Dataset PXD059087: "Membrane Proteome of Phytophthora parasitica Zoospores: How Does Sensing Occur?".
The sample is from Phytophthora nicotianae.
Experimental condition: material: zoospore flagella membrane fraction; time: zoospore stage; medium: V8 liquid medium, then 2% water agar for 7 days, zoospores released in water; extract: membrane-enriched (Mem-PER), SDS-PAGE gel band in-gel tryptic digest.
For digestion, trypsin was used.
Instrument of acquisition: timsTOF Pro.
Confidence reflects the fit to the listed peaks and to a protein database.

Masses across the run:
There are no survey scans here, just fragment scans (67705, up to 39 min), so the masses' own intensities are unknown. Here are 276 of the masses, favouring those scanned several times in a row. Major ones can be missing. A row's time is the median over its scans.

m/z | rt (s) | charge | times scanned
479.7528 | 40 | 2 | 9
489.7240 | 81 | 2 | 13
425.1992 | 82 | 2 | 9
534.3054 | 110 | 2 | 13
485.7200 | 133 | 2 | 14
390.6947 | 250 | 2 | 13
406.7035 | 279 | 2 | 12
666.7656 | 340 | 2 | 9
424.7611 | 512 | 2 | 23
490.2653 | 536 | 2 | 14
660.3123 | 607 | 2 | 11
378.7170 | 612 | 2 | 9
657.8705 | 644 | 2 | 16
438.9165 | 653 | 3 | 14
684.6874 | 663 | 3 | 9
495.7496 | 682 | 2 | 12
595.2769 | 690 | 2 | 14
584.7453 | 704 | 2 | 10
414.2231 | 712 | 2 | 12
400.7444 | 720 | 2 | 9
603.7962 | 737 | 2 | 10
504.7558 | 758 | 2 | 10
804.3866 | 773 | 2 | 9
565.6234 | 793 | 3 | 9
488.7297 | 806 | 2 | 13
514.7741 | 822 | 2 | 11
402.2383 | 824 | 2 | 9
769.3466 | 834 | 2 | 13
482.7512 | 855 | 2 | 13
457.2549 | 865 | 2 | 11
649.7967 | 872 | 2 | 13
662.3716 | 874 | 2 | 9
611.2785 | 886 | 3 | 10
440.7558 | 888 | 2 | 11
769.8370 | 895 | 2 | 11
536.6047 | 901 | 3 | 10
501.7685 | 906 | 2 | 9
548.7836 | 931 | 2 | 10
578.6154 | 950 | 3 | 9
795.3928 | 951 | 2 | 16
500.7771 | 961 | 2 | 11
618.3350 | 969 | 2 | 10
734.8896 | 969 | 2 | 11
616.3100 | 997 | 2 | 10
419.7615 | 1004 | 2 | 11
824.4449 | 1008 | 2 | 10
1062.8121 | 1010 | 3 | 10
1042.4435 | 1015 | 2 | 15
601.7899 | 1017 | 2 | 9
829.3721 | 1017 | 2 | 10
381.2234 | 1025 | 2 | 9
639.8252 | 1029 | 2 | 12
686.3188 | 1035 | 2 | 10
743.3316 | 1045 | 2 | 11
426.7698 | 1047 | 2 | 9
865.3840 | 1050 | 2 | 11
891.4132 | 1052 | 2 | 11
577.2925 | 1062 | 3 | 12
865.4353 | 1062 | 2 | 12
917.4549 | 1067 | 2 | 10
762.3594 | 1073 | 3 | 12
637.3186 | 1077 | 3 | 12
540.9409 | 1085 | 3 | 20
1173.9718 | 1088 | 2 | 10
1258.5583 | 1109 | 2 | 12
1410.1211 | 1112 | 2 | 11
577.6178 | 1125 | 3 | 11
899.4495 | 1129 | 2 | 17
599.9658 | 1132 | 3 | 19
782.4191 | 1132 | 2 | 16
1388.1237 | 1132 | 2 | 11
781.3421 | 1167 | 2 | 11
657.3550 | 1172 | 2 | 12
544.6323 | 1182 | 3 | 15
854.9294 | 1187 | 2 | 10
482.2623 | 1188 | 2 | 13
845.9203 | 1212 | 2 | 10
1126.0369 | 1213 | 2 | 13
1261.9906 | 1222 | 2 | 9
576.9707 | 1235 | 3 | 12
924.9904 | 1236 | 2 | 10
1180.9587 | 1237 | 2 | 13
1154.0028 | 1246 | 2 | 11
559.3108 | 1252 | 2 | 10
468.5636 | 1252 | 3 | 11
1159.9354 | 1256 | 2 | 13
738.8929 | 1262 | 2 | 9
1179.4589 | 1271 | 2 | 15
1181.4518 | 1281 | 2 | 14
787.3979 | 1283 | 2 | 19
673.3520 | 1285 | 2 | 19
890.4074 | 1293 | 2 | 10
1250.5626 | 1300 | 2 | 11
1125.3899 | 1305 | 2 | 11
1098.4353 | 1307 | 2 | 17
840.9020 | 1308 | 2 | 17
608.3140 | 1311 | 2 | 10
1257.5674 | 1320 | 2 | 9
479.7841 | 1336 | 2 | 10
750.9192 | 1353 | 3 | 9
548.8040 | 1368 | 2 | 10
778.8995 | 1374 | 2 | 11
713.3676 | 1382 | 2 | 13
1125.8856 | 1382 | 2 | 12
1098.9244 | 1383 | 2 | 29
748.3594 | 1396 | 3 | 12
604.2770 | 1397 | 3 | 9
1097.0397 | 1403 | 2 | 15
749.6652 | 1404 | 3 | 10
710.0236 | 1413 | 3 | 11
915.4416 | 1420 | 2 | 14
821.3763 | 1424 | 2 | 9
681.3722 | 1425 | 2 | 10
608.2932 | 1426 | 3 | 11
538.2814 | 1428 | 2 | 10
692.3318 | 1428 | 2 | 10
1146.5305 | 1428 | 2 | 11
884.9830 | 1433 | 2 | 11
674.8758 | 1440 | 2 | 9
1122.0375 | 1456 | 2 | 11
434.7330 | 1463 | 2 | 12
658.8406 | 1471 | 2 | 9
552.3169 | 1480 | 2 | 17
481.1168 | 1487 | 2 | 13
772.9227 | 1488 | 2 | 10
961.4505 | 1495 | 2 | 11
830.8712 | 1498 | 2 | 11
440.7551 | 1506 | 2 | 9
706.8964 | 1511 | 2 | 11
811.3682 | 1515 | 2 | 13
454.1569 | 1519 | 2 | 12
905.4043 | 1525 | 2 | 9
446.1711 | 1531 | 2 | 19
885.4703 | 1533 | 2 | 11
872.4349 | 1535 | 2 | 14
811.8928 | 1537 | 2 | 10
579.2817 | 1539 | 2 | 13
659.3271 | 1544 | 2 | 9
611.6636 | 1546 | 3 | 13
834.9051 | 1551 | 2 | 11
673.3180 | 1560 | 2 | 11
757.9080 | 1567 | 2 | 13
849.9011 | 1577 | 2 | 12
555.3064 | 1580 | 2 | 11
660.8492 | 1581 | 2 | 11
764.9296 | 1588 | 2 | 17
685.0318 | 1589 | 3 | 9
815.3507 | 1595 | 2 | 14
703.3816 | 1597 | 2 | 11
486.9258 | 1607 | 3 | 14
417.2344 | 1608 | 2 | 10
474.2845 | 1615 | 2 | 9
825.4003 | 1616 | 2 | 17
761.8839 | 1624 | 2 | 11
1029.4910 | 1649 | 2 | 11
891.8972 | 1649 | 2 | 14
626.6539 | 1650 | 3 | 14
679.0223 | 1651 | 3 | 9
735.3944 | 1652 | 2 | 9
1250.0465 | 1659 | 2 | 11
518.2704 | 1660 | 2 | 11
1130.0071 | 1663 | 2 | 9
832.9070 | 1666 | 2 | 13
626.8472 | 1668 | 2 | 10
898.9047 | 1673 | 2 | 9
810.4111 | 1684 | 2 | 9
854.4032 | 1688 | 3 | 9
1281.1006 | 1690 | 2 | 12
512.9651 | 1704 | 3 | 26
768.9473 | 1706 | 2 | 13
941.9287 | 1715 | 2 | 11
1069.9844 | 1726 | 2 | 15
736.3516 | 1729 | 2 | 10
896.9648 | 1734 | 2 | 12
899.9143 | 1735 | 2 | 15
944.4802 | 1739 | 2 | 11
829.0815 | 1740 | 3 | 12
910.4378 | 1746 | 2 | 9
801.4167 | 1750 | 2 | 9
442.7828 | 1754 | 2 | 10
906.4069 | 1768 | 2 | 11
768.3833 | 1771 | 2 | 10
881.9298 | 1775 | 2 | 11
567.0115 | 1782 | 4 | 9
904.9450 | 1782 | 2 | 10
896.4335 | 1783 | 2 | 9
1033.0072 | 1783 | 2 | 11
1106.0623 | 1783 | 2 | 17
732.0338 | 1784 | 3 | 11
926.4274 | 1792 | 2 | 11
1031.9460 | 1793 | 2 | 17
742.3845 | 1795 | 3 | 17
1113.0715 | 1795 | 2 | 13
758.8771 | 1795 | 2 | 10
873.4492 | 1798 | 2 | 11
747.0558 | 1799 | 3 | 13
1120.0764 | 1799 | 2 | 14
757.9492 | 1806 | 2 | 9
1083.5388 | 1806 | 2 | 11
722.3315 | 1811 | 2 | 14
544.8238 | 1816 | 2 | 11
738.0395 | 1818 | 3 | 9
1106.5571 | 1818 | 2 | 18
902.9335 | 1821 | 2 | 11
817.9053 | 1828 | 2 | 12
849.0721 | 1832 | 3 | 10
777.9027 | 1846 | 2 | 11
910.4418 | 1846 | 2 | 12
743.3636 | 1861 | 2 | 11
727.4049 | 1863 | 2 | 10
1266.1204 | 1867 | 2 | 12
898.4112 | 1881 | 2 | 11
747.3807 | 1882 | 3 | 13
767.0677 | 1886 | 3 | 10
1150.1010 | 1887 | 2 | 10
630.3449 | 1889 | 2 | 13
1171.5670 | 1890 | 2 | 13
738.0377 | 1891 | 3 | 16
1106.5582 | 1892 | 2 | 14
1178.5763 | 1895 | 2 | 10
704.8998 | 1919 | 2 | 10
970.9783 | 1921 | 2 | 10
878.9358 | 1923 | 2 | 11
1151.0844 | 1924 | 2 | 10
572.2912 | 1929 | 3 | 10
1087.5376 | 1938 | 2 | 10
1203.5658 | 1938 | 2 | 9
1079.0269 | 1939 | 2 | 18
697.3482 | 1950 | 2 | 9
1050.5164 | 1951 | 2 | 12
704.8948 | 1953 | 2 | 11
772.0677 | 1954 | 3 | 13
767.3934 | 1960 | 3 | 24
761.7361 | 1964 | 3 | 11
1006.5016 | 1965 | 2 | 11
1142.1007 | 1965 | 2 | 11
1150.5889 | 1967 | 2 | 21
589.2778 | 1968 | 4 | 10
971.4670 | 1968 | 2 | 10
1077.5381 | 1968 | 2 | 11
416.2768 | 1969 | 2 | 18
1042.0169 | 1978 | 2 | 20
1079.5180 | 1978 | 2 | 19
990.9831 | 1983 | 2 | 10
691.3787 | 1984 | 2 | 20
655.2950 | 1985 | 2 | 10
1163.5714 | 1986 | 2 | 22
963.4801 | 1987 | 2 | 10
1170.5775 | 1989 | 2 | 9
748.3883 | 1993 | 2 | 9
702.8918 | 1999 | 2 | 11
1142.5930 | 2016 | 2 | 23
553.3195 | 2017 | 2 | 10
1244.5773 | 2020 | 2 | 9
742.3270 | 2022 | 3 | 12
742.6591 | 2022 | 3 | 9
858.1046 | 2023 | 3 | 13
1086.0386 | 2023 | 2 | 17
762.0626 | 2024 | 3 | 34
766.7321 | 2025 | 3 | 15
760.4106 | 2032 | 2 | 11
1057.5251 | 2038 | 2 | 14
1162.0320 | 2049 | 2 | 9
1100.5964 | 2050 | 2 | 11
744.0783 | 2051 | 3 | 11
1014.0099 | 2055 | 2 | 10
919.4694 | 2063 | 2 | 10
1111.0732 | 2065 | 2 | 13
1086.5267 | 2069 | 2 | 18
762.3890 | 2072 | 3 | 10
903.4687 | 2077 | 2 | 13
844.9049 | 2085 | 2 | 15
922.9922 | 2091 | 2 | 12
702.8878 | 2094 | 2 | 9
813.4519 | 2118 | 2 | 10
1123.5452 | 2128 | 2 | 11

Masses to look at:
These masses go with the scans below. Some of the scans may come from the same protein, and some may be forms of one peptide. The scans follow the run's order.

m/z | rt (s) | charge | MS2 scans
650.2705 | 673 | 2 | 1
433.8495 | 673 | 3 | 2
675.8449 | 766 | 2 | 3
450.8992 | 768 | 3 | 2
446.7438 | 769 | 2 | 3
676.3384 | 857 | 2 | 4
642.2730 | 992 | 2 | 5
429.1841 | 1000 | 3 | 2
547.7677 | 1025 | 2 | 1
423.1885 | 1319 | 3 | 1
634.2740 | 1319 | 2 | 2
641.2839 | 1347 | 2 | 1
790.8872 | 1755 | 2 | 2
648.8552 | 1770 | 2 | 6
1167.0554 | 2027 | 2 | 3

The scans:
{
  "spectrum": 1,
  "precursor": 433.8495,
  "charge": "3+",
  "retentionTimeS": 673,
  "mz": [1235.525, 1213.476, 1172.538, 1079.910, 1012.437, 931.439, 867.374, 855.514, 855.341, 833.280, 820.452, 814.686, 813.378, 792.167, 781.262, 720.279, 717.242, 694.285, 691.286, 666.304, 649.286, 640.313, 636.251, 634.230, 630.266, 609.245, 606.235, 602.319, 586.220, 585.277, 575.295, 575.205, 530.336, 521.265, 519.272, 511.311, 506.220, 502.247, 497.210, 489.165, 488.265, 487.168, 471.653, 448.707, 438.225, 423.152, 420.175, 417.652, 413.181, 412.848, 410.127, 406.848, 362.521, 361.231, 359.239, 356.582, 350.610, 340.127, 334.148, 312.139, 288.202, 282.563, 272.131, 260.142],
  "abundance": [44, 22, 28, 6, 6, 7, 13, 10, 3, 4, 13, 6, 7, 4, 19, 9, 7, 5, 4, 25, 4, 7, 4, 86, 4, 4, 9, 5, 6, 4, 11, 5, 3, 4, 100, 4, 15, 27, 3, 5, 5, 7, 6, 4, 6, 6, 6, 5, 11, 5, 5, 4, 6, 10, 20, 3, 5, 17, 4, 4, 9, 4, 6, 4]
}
What each peak is: {"y2": 288.202, "y3": 359.239, "y4": 519.272, "y4++": 260.142, "y5": 666.304, "y6": 813.378, "b3": 340.127, "b4": 487.168, "b5": 634.230, "b6": 781.262, "y4-NH3": 502.247, "y5-NH3": 649.286, "a5": 606.235}
Best match: SHDM[+15.9949]FM[+15.9949]C[+57.0215]ALR
Match confidence: very high, 99%
Source protein: Uncharacterized protein (AM587_10009344, W2NBK9)

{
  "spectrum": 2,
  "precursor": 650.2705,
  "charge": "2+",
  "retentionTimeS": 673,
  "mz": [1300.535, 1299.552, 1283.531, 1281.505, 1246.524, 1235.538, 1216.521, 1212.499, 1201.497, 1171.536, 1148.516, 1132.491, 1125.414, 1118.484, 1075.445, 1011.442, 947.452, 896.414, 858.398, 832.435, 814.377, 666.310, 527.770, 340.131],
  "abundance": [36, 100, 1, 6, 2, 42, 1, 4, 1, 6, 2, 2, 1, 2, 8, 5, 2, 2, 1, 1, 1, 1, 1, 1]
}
What each peak is: {"y5": 666.310, "y8": 1075.445, "y9": 1212.499, "b3": 340.131, "b9": 1125.414, "y7-CH4SO": 896.414, "y8-CH4SO": 1011.442}
Best match: SHDM[+15.9949]FM[+15.9949]C[+57.0215]ALR
Match confidence: high, 90%
Source protein: Uncharacterized protein (AM587_10009344, W2NBK9)

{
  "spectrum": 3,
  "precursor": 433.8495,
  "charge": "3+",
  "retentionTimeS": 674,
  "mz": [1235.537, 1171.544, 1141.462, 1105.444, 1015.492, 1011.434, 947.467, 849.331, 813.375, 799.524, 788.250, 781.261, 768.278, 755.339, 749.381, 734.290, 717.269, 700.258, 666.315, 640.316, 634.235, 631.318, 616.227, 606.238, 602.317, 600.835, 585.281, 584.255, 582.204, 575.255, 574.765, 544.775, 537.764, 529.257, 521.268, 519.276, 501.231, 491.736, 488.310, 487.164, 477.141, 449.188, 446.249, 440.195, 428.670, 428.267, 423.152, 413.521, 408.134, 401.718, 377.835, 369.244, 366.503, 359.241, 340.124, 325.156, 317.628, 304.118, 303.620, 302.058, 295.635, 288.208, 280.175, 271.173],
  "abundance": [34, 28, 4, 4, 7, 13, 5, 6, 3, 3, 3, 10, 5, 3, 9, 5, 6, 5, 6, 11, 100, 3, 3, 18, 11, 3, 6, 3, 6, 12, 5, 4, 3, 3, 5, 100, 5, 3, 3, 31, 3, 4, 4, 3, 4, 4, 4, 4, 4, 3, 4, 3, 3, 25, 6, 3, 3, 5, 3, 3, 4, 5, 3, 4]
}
Same precursor as scan 1 and at about the same time. The peaks in common include that scan's b4, b5, b6, y2, y3, y4, y5 and y6.
What each peak is: {"y2": 288.208, "y3": 359.241, "y4": 519.276, "y5": 666.315, "y6": 813.375, "b3": 340.124, "b4": 487.164, "b5": 634.235, "b6": 781.261, "y2-NH3": 271.173, "y6-CH4SO": 749.381, "b5-H2O": 616.227, "b6-CH4SO": 717.269, "a5": 606.238}
Best match: SHDM[+15.9949]FM[+15.9949]C[+57.0215]ALR
Match confidence: very high, 99%
Source protein: Uncharacterized protein (AM587_10009344, W2NBK9)

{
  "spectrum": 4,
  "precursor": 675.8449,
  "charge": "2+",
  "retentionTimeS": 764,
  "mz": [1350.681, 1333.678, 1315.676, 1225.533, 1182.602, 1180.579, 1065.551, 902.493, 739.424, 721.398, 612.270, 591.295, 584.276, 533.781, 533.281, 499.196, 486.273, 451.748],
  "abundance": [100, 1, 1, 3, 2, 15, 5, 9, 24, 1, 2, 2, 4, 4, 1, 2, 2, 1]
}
What each peak is: {"y5": 486.273, "y7": 739.424, "y8": 902.493, "y8++": 451.748, "y9": 1065.551, "y9++": 533.281, "y10": 1180.579, "b5": 612.270, "a5": 584.276, "precursor": 1350.681}
Best match: GIDYYPRPNAGK
Match confidence: high, 90%
Source protein: Uncharacterized protein (AM587_10009344, W2NBK9)

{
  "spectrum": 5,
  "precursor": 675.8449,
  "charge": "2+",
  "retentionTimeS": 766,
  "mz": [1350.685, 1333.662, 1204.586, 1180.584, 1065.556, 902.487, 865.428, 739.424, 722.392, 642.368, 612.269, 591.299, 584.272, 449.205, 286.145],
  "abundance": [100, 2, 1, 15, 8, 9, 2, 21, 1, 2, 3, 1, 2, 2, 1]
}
Same precursor as scan 4 and at about the same time. Recurring here: that scan's b5, y7, y8, y9 and y10.
What each peak is: {"y6": 642.368, "y7": 739.424, "y8": 902.487, "y9": 1065.556, "y10": 1180.584, "b3": 286.145, "b4": 449.205, "b5": 612.269, "b7": 865.428, "b11": 1204.586, "y7-NH3": 722.392, "a5": 584.272, "precursor": 1350.685}
Best match: GIDYYPRPNAGK
Match confidence: very high, 99%
Source protein: Uncharacterized protein (AM587_10009344, W2NBK9)

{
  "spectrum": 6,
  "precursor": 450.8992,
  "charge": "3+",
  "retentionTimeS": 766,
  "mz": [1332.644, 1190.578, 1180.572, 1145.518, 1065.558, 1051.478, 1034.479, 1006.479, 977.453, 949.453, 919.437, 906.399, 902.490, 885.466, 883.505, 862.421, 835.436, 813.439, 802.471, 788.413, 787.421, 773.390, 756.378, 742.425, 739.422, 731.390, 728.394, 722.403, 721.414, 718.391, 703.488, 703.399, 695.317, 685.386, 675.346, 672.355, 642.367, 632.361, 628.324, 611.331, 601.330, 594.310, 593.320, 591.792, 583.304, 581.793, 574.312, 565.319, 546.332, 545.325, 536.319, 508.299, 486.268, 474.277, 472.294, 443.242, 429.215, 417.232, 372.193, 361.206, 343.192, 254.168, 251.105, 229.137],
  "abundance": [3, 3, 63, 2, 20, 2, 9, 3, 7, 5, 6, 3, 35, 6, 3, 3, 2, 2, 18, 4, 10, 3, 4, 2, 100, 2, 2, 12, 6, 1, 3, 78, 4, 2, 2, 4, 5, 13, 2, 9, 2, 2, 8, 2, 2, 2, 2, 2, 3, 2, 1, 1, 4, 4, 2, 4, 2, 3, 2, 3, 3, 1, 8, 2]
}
Same neutral mass as scan 4, at another charge and at about the same time. Recurring here: that scan's y5, y7, y8, y9 and y10.
What each peak is: {"y5": 486.268, "y6": 642.367, "y7": 739.422, "y8": 902.490, "y9": 1065.558, "y10": 1180.572, "y4-NH3": 372.193, "y7-NH3": 722.403, "y8-NH3": 885.466, "y10-H2O++": 581.793, "internal PRPNAG": 593.320}
Best match: GIDYYPRPNAGK
Match confidence: very high, 99%
Source protein: Uncharacterized protein (AM587_10009344, W2NBK9)
Probable second peptide in the scan: VVASAIVDK, 2+, precursor 451.27. Ions: y3 361.206, y6 632.361, y7 703.399, y8 802.471

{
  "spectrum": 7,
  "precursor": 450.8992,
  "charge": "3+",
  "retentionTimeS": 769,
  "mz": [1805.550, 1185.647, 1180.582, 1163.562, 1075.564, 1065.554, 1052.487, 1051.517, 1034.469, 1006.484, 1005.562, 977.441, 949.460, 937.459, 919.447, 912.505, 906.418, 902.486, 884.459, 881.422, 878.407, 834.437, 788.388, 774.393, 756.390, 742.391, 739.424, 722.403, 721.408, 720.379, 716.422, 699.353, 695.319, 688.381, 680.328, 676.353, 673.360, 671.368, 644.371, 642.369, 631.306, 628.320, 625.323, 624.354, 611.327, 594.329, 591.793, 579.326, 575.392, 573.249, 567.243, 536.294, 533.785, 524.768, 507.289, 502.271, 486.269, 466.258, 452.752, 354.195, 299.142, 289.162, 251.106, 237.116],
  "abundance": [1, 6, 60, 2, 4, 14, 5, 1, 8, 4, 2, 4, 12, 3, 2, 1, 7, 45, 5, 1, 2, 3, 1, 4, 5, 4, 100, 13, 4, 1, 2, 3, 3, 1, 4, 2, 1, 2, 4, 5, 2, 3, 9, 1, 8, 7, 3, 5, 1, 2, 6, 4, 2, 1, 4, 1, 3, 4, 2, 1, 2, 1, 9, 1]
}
The same precursor as scan 6 and at about the same time. Shared peaks include scan 6's y5, y6, y7, y8, y9 and y10.
What each peak is: {"y5": 486.269, "y6": 642.369, "y7": 739.424, "y8": 902.486, "y9": 1065.554, "y10": 1180.582, "y7-NH3": 722.403, "y9-NH3++": 524.768, "y10-NH3": 1163.562, "internal PRPNA": 536.294}
Best match: GIDYYPRPNAGK
Match confidence: very high, 99%
Source protein: Uncharacterized protein (AM587_10009344, W2NBK9)

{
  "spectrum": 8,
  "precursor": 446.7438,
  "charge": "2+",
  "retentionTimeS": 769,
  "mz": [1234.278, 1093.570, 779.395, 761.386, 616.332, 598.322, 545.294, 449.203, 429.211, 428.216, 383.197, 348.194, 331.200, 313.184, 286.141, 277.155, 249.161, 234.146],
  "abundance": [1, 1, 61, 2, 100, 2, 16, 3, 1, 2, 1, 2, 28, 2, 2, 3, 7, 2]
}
What each peak is: {"y2": 234.146, "y3": 331.200, "y5": 545.294, "y6": 616.332, "y7": 779.395, "b2": 277.155, "b3": 348.194, "y3-H2O": 313.184, "y4-H2O": 428.216, "y6-H2O": 598.322, "y7-H2O": 761.386, "a2": 249.161, "internal AVD": 286.141, "internal AVDP": 383.197, "internal YAVD": 449.203}
Best match: LYAVDPSK
Match confidence: very high, 99%
Source protein: Uncharacterized protein (AM587_10009344, W2NBK9)

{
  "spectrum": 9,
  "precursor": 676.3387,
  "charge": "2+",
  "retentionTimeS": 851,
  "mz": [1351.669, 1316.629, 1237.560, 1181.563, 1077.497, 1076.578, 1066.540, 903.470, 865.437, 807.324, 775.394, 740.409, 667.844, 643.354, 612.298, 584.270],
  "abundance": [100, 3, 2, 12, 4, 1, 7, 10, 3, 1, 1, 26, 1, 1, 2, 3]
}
Against scan 6, this peptide measures about 0.99 Da heavier. Moved by the same mass: that scan's y6 to 643.354, y7 to 740.409, y8 to 903.470, y9 to 1066.540, y10 to 1181.563.
What each peak is: {"y6": 643.354, "y7": 740.409, "y8": 903.470, "y9": 1066.540, "y10": 1181.563, "b9": 1077.497, "precursor": 1351.669}
Best match: GIDYYPRPN[+0.9840]AGK
Match confidence: high, 85%
Source protein: Uncharacterized protein (AM587_10009344, W2NBK9)

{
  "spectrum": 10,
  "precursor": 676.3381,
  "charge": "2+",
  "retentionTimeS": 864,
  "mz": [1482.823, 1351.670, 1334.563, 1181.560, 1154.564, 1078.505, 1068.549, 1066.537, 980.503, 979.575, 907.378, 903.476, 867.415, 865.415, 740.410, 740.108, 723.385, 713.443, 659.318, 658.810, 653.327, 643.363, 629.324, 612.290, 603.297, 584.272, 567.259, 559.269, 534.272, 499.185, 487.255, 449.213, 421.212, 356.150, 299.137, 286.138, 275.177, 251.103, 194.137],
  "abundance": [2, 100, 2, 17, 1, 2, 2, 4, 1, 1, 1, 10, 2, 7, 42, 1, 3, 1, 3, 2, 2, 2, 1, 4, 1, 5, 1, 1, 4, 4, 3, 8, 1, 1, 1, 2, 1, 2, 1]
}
The same precursor as scan 9 and at about the same time. Recurring here: that scan's y6, y7, y8, y9 and y10.
What each peak is: {"y3": 275.177, "y5": 487.255, "y6": 643.363, "y7": 740.410, "y8": 903.476, "y9": 1066.537, "y10": 1181.560, "b3": 286.138, "b4": 449.213, "b7": 865.415, "b11++": 603.297, "y7-NH3": 723.385, "a4": 421.212, "precursor": 1351.670}
Best match: GIDYYPRPN[+0.9840]AGK
Match confidence: high, 85%
Source protein: Uncharacterized protein (AM587_10009344, W2NBK9)

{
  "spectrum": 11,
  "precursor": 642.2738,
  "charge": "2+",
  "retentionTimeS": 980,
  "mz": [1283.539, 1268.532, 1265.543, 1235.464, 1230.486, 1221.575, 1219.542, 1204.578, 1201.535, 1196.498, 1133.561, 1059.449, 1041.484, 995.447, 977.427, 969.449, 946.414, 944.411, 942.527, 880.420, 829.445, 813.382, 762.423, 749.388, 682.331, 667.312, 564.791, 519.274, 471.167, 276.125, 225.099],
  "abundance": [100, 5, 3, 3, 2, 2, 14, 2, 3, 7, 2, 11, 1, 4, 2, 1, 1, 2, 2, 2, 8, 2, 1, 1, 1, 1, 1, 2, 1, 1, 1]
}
Against scan 1, the neutral mass is about 15.99 Da lighter. Shared peaks include that scan's y4 and y6. Shifted by that mass: scan 1's b4 to 471.167.
What each peak is: {"y4": 519.274, "y6": 813.382, "y7": 944.411, "y8": 1059.449, "y9": 1196.498, "b2": 225.099, "b4": 471.167, "y7-CH4SO": 880.420, "y8-CH4SO": 995.447, "precursor": 1283.539}
Best match: SHDMFM[+15.9949]C[+57.0215]ALR
Match confidence: high, 90%
Source protein: Uncharacterized protein (AM587_10009344, W2NBK9)

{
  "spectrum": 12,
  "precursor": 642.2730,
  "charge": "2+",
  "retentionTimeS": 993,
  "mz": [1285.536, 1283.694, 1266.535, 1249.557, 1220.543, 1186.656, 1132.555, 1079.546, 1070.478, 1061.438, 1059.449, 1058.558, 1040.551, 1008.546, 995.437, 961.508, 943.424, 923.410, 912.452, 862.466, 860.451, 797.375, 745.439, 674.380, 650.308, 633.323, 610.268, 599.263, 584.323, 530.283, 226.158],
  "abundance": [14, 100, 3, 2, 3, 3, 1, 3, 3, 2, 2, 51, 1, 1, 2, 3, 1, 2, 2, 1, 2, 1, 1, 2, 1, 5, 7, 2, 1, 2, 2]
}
What each peak is: {"y5": 650.308, "y6": 797.375, "y8": 1059.449, "y8-CH4SO": 995.437, "precursor-CH4SO++": 610.268}
Best match: SHDM[+15.9949]FMC[+57.0215]ALR
Match confidence: high, 90%
Source protein: Uncharacterized protein (AM587_10009344, W2NBK9)

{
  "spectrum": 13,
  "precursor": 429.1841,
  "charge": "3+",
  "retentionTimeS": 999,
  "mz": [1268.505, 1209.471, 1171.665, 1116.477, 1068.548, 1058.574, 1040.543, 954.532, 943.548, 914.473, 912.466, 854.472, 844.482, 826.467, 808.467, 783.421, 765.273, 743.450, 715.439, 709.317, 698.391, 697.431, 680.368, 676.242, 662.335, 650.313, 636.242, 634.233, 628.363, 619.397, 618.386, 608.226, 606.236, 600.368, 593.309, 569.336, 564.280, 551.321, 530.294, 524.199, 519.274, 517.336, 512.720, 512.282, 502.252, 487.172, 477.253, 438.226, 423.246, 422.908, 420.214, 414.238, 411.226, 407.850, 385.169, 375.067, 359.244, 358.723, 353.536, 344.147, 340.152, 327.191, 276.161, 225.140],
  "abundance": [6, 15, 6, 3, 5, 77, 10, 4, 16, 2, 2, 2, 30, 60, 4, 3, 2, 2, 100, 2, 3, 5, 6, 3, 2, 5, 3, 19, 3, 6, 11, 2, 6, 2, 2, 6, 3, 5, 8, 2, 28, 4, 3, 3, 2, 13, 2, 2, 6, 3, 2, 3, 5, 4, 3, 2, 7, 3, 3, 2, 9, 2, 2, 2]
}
What each peak is: {"y3": 359.244, "y4": 519.274, "y5": 650.313, "b5": 634.233, "b6": 765.273, "y4-NH3": 502.252, "a5": 606.236}
Best match: SHDM[+15.9949]FMC[+57.0215]ALR with an M+2 precursor
Match confidence: very low, 35%
Source protein: Uncharacterized protein (AM587_10009344, W2NBK9), if the peptide is right

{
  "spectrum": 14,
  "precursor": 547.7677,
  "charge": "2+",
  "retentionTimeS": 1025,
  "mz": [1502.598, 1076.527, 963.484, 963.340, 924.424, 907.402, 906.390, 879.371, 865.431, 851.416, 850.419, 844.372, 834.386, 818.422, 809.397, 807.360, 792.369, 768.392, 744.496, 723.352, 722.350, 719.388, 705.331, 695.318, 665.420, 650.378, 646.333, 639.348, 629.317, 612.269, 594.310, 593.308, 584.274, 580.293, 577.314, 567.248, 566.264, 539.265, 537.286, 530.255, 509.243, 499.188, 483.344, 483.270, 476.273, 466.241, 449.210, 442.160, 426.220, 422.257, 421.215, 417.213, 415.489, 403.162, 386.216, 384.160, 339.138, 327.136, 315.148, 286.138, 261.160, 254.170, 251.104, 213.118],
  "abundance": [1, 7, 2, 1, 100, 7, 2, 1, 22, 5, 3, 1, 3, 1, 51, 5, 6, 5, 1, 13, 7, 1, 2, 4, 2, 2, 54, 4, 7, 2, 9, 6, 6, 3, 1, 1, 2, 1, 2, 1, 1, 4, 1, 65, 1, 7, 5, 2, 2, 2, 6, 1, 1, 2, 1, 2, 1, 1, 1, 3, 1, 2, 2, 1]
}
Against scan 4, this peptide measures about 256.15 Da lighter. The peaks in common include scan 4's b5. Moved by the same mass: that scan's y7 to 483.270 (y4 here), y8 to 646.333 (y5 here), y9 to 809.397 (y6 here), y10 to 924.424 (y7 here).
What each peak is: {"y3": 386.216, "y4": 483.270, "y5": 646.333, "y6": 809.397, "y7": 924.424, "b3": 286.138, "b5": 612.269, "b7": 865.431, "y4-NH3": 466.241, "y6-NH3": 792.369, "y7-NH3": 907.402, "a5": 584.274, "internal YY": 327.136, "internal DYY": 442.160, "internal YYPR": 580.293}
Best match: GIDYYPRPN
Match confidence: very high, 99%
Source protein: Uncharacterized protein (AM587_10009344, W2NBK9)

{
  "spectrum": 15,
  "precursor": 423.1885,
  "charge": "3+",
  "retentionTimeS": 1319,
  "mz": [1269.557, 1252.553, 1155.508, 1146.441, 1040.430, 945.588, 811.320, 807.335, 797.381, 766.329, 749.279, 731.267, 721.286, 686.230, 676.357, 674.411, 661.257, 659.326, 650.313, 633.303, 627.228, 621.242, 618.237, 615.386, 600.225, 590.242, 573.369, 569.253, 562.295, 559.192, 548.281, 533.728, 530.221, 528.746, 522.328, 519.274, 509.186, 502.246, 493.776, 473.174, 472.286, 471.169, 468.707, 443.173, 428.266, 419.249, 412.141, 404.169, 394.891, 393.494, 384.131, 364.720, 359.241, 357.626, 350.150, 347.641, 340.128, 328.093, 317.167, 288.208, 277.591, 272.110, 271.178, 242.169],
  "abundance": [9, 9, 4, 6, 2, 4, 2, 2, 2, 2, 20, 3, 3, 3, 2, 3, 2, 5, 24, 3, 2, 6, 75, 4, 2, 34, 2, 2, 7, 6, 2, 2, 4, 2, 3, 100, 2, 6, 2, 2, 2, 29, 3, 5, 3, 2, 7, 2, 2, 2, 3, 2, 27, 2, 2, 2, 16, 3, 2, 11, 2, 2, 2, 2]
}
Against scan 11, this peptide measures about 15.99 Da lighter. Shared peaks include scan 11's b4 and y4. Moved by the same mass: scan 11's y6 to 797.381.
What each peak is: {"y2": 288.208, "y3": 359.241, "y4": 519.274, "y5": 650.313, "y6": 797.381, "b3": 340.128, "b4": 471.169, "b5": 618.237, "b6": 749.279, "y2-NH3": 271.178, "y4-NH3": 502.246, "b5-H2O": 600.225, "b6-H2O": 731.267, "a4": 443.173, "a5": 590.242, "a6": 721.286}
Best match: SHDMFMC[+57.0215]ALR
Match confidence: very high, 99%
Source protein: Uncharacterized protein (AM587_10009344, W2NBK9)

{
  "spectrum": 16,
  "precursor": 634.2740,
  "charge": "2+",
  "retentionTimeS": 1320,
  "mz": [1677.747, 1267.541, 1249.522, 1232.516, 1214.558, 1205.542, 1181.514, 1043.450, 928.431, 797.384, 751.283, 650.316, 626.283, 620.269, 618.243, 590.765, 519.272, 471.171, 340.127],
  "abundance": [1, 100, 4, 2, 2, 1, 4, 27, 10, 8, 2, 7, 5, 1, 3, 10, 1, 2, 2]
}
Same neutral mass as scan 15, in a different charge state and at about the same time. Recurring here: scan 15's b3, b4, b5, y4, y5 and y6.
What each peak is: {"y4": 519.272, "y5": 650.316, "y6": 797.384, "y7": 928.431, "y8": 1043.450, "y9++": 590.765, "b3": 340.127, "b4": 471.171, "b5": 618.243, "precursor": 1267.541}
Best match: SHDMFMC[+57.0215]ALR
Match confidence: very high, 99%
Source protein: Uncharacterized protein (AM587_10009344, W2NBK9)

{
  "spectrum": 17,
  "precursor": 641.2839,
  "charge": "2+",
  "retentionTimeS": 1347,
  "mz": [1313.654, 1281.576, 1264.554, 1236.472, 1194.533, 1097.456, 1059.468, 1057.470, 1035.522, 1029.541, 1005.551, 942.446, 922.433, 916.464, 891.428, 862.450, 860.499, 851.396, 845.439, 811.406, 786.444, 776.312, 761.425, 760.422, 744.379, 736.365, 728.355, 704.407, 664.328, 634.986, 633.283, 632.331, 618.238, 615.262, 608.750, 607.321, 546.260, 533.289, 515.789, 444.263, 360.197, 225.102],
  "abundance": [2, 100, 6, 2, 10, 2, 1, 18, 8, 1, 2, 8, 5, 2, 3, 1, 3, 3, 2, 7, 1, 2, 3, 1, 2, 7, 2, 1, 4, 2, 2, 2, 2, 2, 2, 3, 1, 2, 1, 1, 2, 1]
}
Compared with scan 15, this peptide measures about 14.01 Da heavier. Recurring here: scan 15's b5. Shifted by that mass: that scan's y4 to 533.289, y5 to 664.328, y6 to 811.406.
What each peak is: {"y4": 533.289, "y5": 664.328, "y6": 811.406, "y7": 942.446, "y8": 1057.470, "y9": 1194.533, "b2": 225.102, "b5": 618.238}
Best match: SHDMFMC[+71.0371]ALR
Match confidence: moderate, 70%
Source protein: Uncharacterized protein (AM587_10009344, W2NBK9), if the peptide is right

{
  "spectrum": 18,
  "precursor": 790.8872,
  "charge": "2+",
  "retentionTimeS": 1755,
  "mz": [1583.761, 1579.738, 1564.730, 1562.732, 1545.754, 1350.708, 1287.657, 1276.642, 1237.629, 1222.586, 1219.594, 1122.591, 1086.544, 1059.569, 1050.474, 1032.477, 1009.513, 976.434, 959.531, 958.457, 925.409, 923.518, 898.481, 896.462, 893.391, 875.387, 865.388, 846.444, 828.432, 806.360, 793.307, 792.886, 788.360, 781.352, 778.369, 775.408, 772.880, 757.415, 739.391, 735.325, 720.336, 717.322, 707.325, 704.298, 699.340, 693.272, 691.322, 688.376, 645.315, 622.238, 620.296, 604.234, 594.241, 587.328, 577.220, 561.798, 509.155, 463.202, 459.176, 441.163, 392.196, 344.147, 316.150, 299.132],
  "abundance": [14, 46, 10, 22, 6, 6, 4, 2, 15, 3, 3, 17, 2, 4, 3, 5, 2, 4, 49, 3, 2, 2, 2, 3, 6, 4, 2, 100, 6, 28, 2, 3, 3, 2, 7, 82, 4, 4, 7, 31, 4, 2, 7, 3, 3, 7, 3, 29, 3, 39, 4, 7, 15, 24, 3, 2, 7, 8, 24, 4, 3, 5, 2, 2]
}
What each peak is: {"y6": 587.328, "y7": 688.376, "y8": 775.408, "y9": 846.444, "y10": 959.531, "y11": 1122.591, "y11++": 561.798, "y12": 1237.629, "y13": 1350.708, "b3": 344.147, "b4": 459.176, "b5": 622.238, "b6": 735.325, "b7": 806.360, "b8": 893.391, "y9-H2O": 828.432, "b4-H2O": 441.163, "b8-H2O": 875.387, "b9-H2O": 976.434, "a3": 316.150, "a5": 594.241, "a6": 707.325, "a7": 778.369}
Best match: DDIDYLASTGANAVR
Match confidence: very high, 99%
Source protein: Uncharacterized protein (AM587_10009344, W2NBK9)

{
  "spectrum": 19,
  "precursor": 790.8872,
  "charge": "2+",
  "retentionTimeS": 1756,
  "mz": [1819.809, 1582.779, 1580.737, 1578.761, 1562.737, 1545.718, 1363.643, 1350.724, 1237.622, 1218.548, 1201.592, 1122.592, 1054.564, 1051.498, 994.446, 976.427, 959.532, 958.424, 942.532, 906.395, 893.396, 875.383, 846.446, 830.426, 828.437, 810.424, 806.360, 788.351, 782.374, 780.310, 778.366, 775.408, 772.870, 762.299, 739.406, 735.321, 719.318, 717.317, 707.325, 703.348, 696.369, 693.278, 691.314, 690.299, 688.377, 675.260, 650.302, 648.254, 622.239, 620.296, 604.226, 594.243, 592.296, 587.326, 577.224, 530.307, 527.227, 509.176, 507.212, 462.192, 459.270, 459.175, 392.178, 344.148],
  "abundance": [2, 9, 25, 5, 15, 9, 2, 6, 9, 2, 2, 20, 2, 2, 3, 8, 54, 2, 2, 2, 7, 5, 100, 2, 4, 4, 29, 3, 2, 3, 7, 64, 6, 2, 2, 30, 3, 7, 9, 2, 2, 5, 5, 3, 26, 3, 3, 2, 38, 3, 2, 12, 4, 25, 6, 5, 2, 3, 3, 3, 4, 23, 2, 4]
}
Same precursor as scan 18 and at about the same time. The peaks in common include scan 18's b8, y6, y7, y8, y9, y10, y11 and y12.
What each peak is: {"y4": 459.270, "y5": 530.307, "y6": 587.326, "y7": 688.377, "y8": 775.408, "y9": 846.446, "y10": 959.532, "y11": 1122.592, "y12": 1237.622, "b3": 344.148, "b4": 459.175, "b5": 622.239, "b6": 735.321, "b7": 806.360, "b8": 893.396, "b9": 994.446, "y9-H2O": 828.437, "b5-H2O": 604.226, "b6-H2O": 717.317, "b7-H2O": 788.351, "b8-H2O": 875.383, "b9-H2O": 976.427, "a5": 594.243, "a6": 707.325, "a7": 778.366, "precursor-NH3++": 782.374, "internal DIDY": 507.212}
Best match: DDIDYLASTGANAVR
Match confidence: very high, 99%
Source protein: Uncharacterized protein (AM587_10009344, W2NBK9)

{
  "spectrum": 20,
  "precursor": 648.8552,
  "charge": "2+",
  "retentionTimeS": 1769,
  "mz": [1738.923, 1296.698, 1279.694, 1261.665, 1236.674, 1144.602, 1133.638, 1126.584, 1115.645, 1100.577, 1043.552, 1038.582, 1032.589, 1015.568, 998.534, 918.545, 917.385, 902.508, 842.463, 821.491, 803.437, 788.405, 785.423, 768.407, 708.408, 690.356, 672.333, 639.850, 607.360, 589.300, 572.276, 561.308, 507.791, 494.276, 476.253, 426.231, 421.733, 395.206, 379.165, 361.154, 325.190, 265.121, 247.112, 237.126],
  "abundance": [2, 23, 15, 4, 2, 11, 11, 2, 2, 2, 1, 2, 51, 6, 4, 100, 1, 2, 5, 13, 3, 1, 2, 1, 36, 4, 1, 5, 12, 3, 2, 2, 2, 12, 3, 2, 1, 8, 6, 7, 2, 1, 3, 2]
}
What each peak is: {"y3": 395.206, "y4": 494.276, "y5": 607.360, "y6": 708.408, "y7": 821.491, "y8": 918.545, "y9": 1032.589, "y10": 1133.638, "b2": 265.121, "b3": 379.165, "b5": 589.300, "b6": 690.356, "b7": 803.437, "b8": 902.508, "y9-NH3": 1015.568, "y9-H2O++": 507.791, "b2-H2O": 247.112, "b3-H2O": 361.154, "b5-NH3": 572.276, "b6-H2O": 672.333, "b7-H2O": 785.423, "a2": 237.126, "a5": 561.308, "precursor-H2O++": 639.850, "precursor": 1296.698, "internal NPI": 325.190}
Best match: YTNPITIVGYR
Match confidence: very high, 99%
Source protein: Uncharacterized protein (AM587_10009344, W2NBK9)

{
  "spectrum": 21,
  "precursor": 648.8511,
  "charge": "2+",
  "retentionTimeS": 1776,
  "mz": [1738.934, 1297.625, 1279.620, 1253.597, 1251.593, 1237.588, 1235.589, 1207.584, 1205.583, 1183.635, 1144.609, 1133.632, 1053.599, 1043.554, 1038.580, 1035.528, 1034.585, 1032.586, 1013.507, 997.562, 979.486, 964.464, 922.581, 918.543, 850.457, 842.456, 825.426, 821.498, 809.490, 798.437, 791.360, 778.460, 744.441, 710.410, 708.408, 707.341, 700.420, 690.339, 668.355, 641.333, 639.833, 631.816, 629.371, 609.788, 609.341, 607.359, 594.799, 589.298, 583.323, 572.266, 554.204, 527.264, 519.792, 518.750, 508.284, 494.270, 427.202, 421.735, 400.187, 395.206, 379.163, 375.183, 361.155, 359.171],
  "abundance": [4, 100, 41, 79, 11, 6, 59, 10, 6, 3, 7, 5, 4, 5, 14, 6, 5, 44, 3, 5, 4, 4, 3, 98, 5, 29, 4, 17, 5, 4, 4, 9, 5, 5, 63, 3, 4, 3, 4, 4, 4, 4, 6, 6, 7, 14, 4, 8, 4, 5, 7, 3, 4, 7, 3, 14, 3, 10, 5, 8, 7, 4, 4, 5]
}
The same precursor as scan 20 and at about the same time. Recurring here: that scan's y3, y4, y5, y6, y7, y8, y9 and y10.
What each peak is: {"y3": 395.206, "y4": 494.270, "y5": 607.359, "y6": 708.408, "y7": 821.498, "y8": 918.543, "y9": 1032.586, "y10": 1133.632, "b3": 379.163, "b5": 589.298, "b6": 690.339, "y9-NH3++": 508.284, "b3-H2O": 361.155, "b5-NH3": 572.266}
Best match: YTNPITIVGYR
Match confidence: very high, 99%
Source protein: Uncharacterized protein (AM587_10009344, W2NBK9)

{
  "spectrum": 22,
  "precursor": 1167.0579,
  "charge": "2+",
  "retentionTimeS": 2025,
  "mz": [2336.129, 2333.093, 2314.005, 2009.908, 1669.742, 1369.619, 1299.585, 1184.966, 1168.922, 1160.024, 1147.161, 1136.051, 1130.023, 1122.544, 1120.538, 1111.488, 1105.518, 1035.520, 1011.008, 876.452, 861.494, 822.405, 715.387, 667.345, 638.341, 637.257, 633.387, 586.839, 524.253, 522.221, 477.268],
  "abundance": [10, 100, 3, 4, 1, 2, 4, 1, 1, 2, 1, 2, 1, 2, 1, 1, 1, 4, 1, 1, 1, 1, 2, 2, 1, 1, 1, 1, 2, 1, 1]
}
What each peak is: {"y12": 1369.619, "b10": 1035.520, "b11": 1122.544, "y20-NH3++": 1130.023, "precursor": 2333.093}
Best match: GM[+15.9949]YALIDLAASC[+57.0215]TNC[+57.0215]SVTIEK
Match confidence: low, 60%
Source protein: Uncharacterized protein (AM587_10009344, W2NBK9), if the peptide is right

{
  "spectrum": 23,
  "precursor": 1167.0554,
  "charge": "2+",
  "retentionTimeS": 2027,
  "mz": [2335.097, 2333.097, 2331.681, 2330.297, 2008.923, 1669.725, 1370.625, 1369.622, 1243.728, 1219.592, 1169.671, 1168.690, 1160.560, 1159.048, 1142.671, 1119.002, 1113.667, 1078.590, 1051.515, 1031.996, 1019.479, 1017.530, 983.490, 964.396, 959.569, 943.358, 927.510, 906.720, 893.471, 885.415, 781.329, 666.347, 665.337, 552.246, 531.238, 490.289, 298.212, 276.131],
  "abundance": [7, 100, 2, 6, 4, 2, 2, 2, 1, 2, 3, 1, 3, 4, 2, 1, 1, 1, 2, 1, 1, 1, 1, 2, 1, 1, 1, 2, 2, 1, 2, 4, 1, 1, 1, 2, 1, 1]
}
What each peak is: {"y4": 490.289, "y9": 1051.515, "y12": 1369.622, "y18++": 983.490, "b5": 552.246, "b6": 665.337, "precursor": 2333.097, "y12 isotope": 1370.625}
Best match: GM[+15.9949]YALIDLAASC[+57.0215]TNC[+57.0215]SVTIEK
Match confidence: high, 90%
Source protein: Uncharacterized protein (AM587_10009344, W2NBK9)

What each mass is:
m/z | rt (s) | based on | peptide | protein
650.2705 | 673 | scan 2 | SHDM[+15.9949]FM[+15.9949]C[+57.0215]ALR | Uncharacterized protein (W2NBK9)
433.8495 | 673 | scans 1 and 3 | SHDM[+15.9949]FM[+15.9949]C[+57.0215]ALR | Uncharacterized protein (W2NBK9)
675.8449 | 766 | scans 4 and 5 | GIDYYPRPNAGK | Uncharacterized protein (W2NBK9)
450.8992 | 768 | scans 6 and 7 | GIDYYPRPNAGK | Uncharacterized protein (W2NBK9)
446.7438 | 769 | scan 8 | LYAVDPSK | Uncharacterized protein (W2NBK9)
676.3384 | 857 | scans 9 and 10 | GIDYYPRPN[+0.9840]AGK | Uncharacterized protein (W2NBK9)
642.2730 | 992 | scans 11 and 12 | SHDM[+15.9949]FMC[+57.0215]ALR | Uncharacterized protein (W2NBK9)
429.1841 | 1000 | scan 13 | SHDM[+15.9949]FMC[+57.0215]ALR with an M+2 precursor (only a guess) | Uncharacterized protein (W2NBK9), if the peptide is right
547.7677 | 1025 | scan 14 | GIDYYPRPN | Uncharacterized protein (W2NBK9)
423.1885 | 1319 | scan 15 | SHDMFMC[+57.0215]ALR | Uncharacterized protein (W2NBK9)
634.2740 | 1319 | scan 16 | SHDMFMC[+57.0215]ALR | Uncharacterized protein (W2NBK9)
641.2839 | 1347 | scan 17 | SHDMFMC[+71.0371]ALR (uncertain) | Uncharacterized protein (W2NBK9), if the peptide is right
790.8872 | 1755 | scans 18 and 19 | DDIDYLASTGANAVR | Uncharacterized protein (W2NBK9)
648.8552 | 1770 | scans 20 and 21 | YTNPITIVGYR | Uncharacterized protein (W2NBK9)
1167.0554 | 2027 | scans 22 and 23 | GM[+15.9949]YALIDLAASC[+57.0215]TNC[+57.0215]SVTIEK | Uncharacterized protein (W2NBK9)

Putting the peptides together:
- Scans 1, 2, 3, 4, 5, 6, 7, 8, 9, 10, 11, 12, 14, 15, 16, 18, 19, 20, 21 and 23: 7 peptides of Uncharacterized protein (AM587_10009344, W2NBK9). These scans cover residues 22-32, 46-57, 76-108 and 111-131 of its 504 residues. Scans 13, 17 and 22 may belong here too.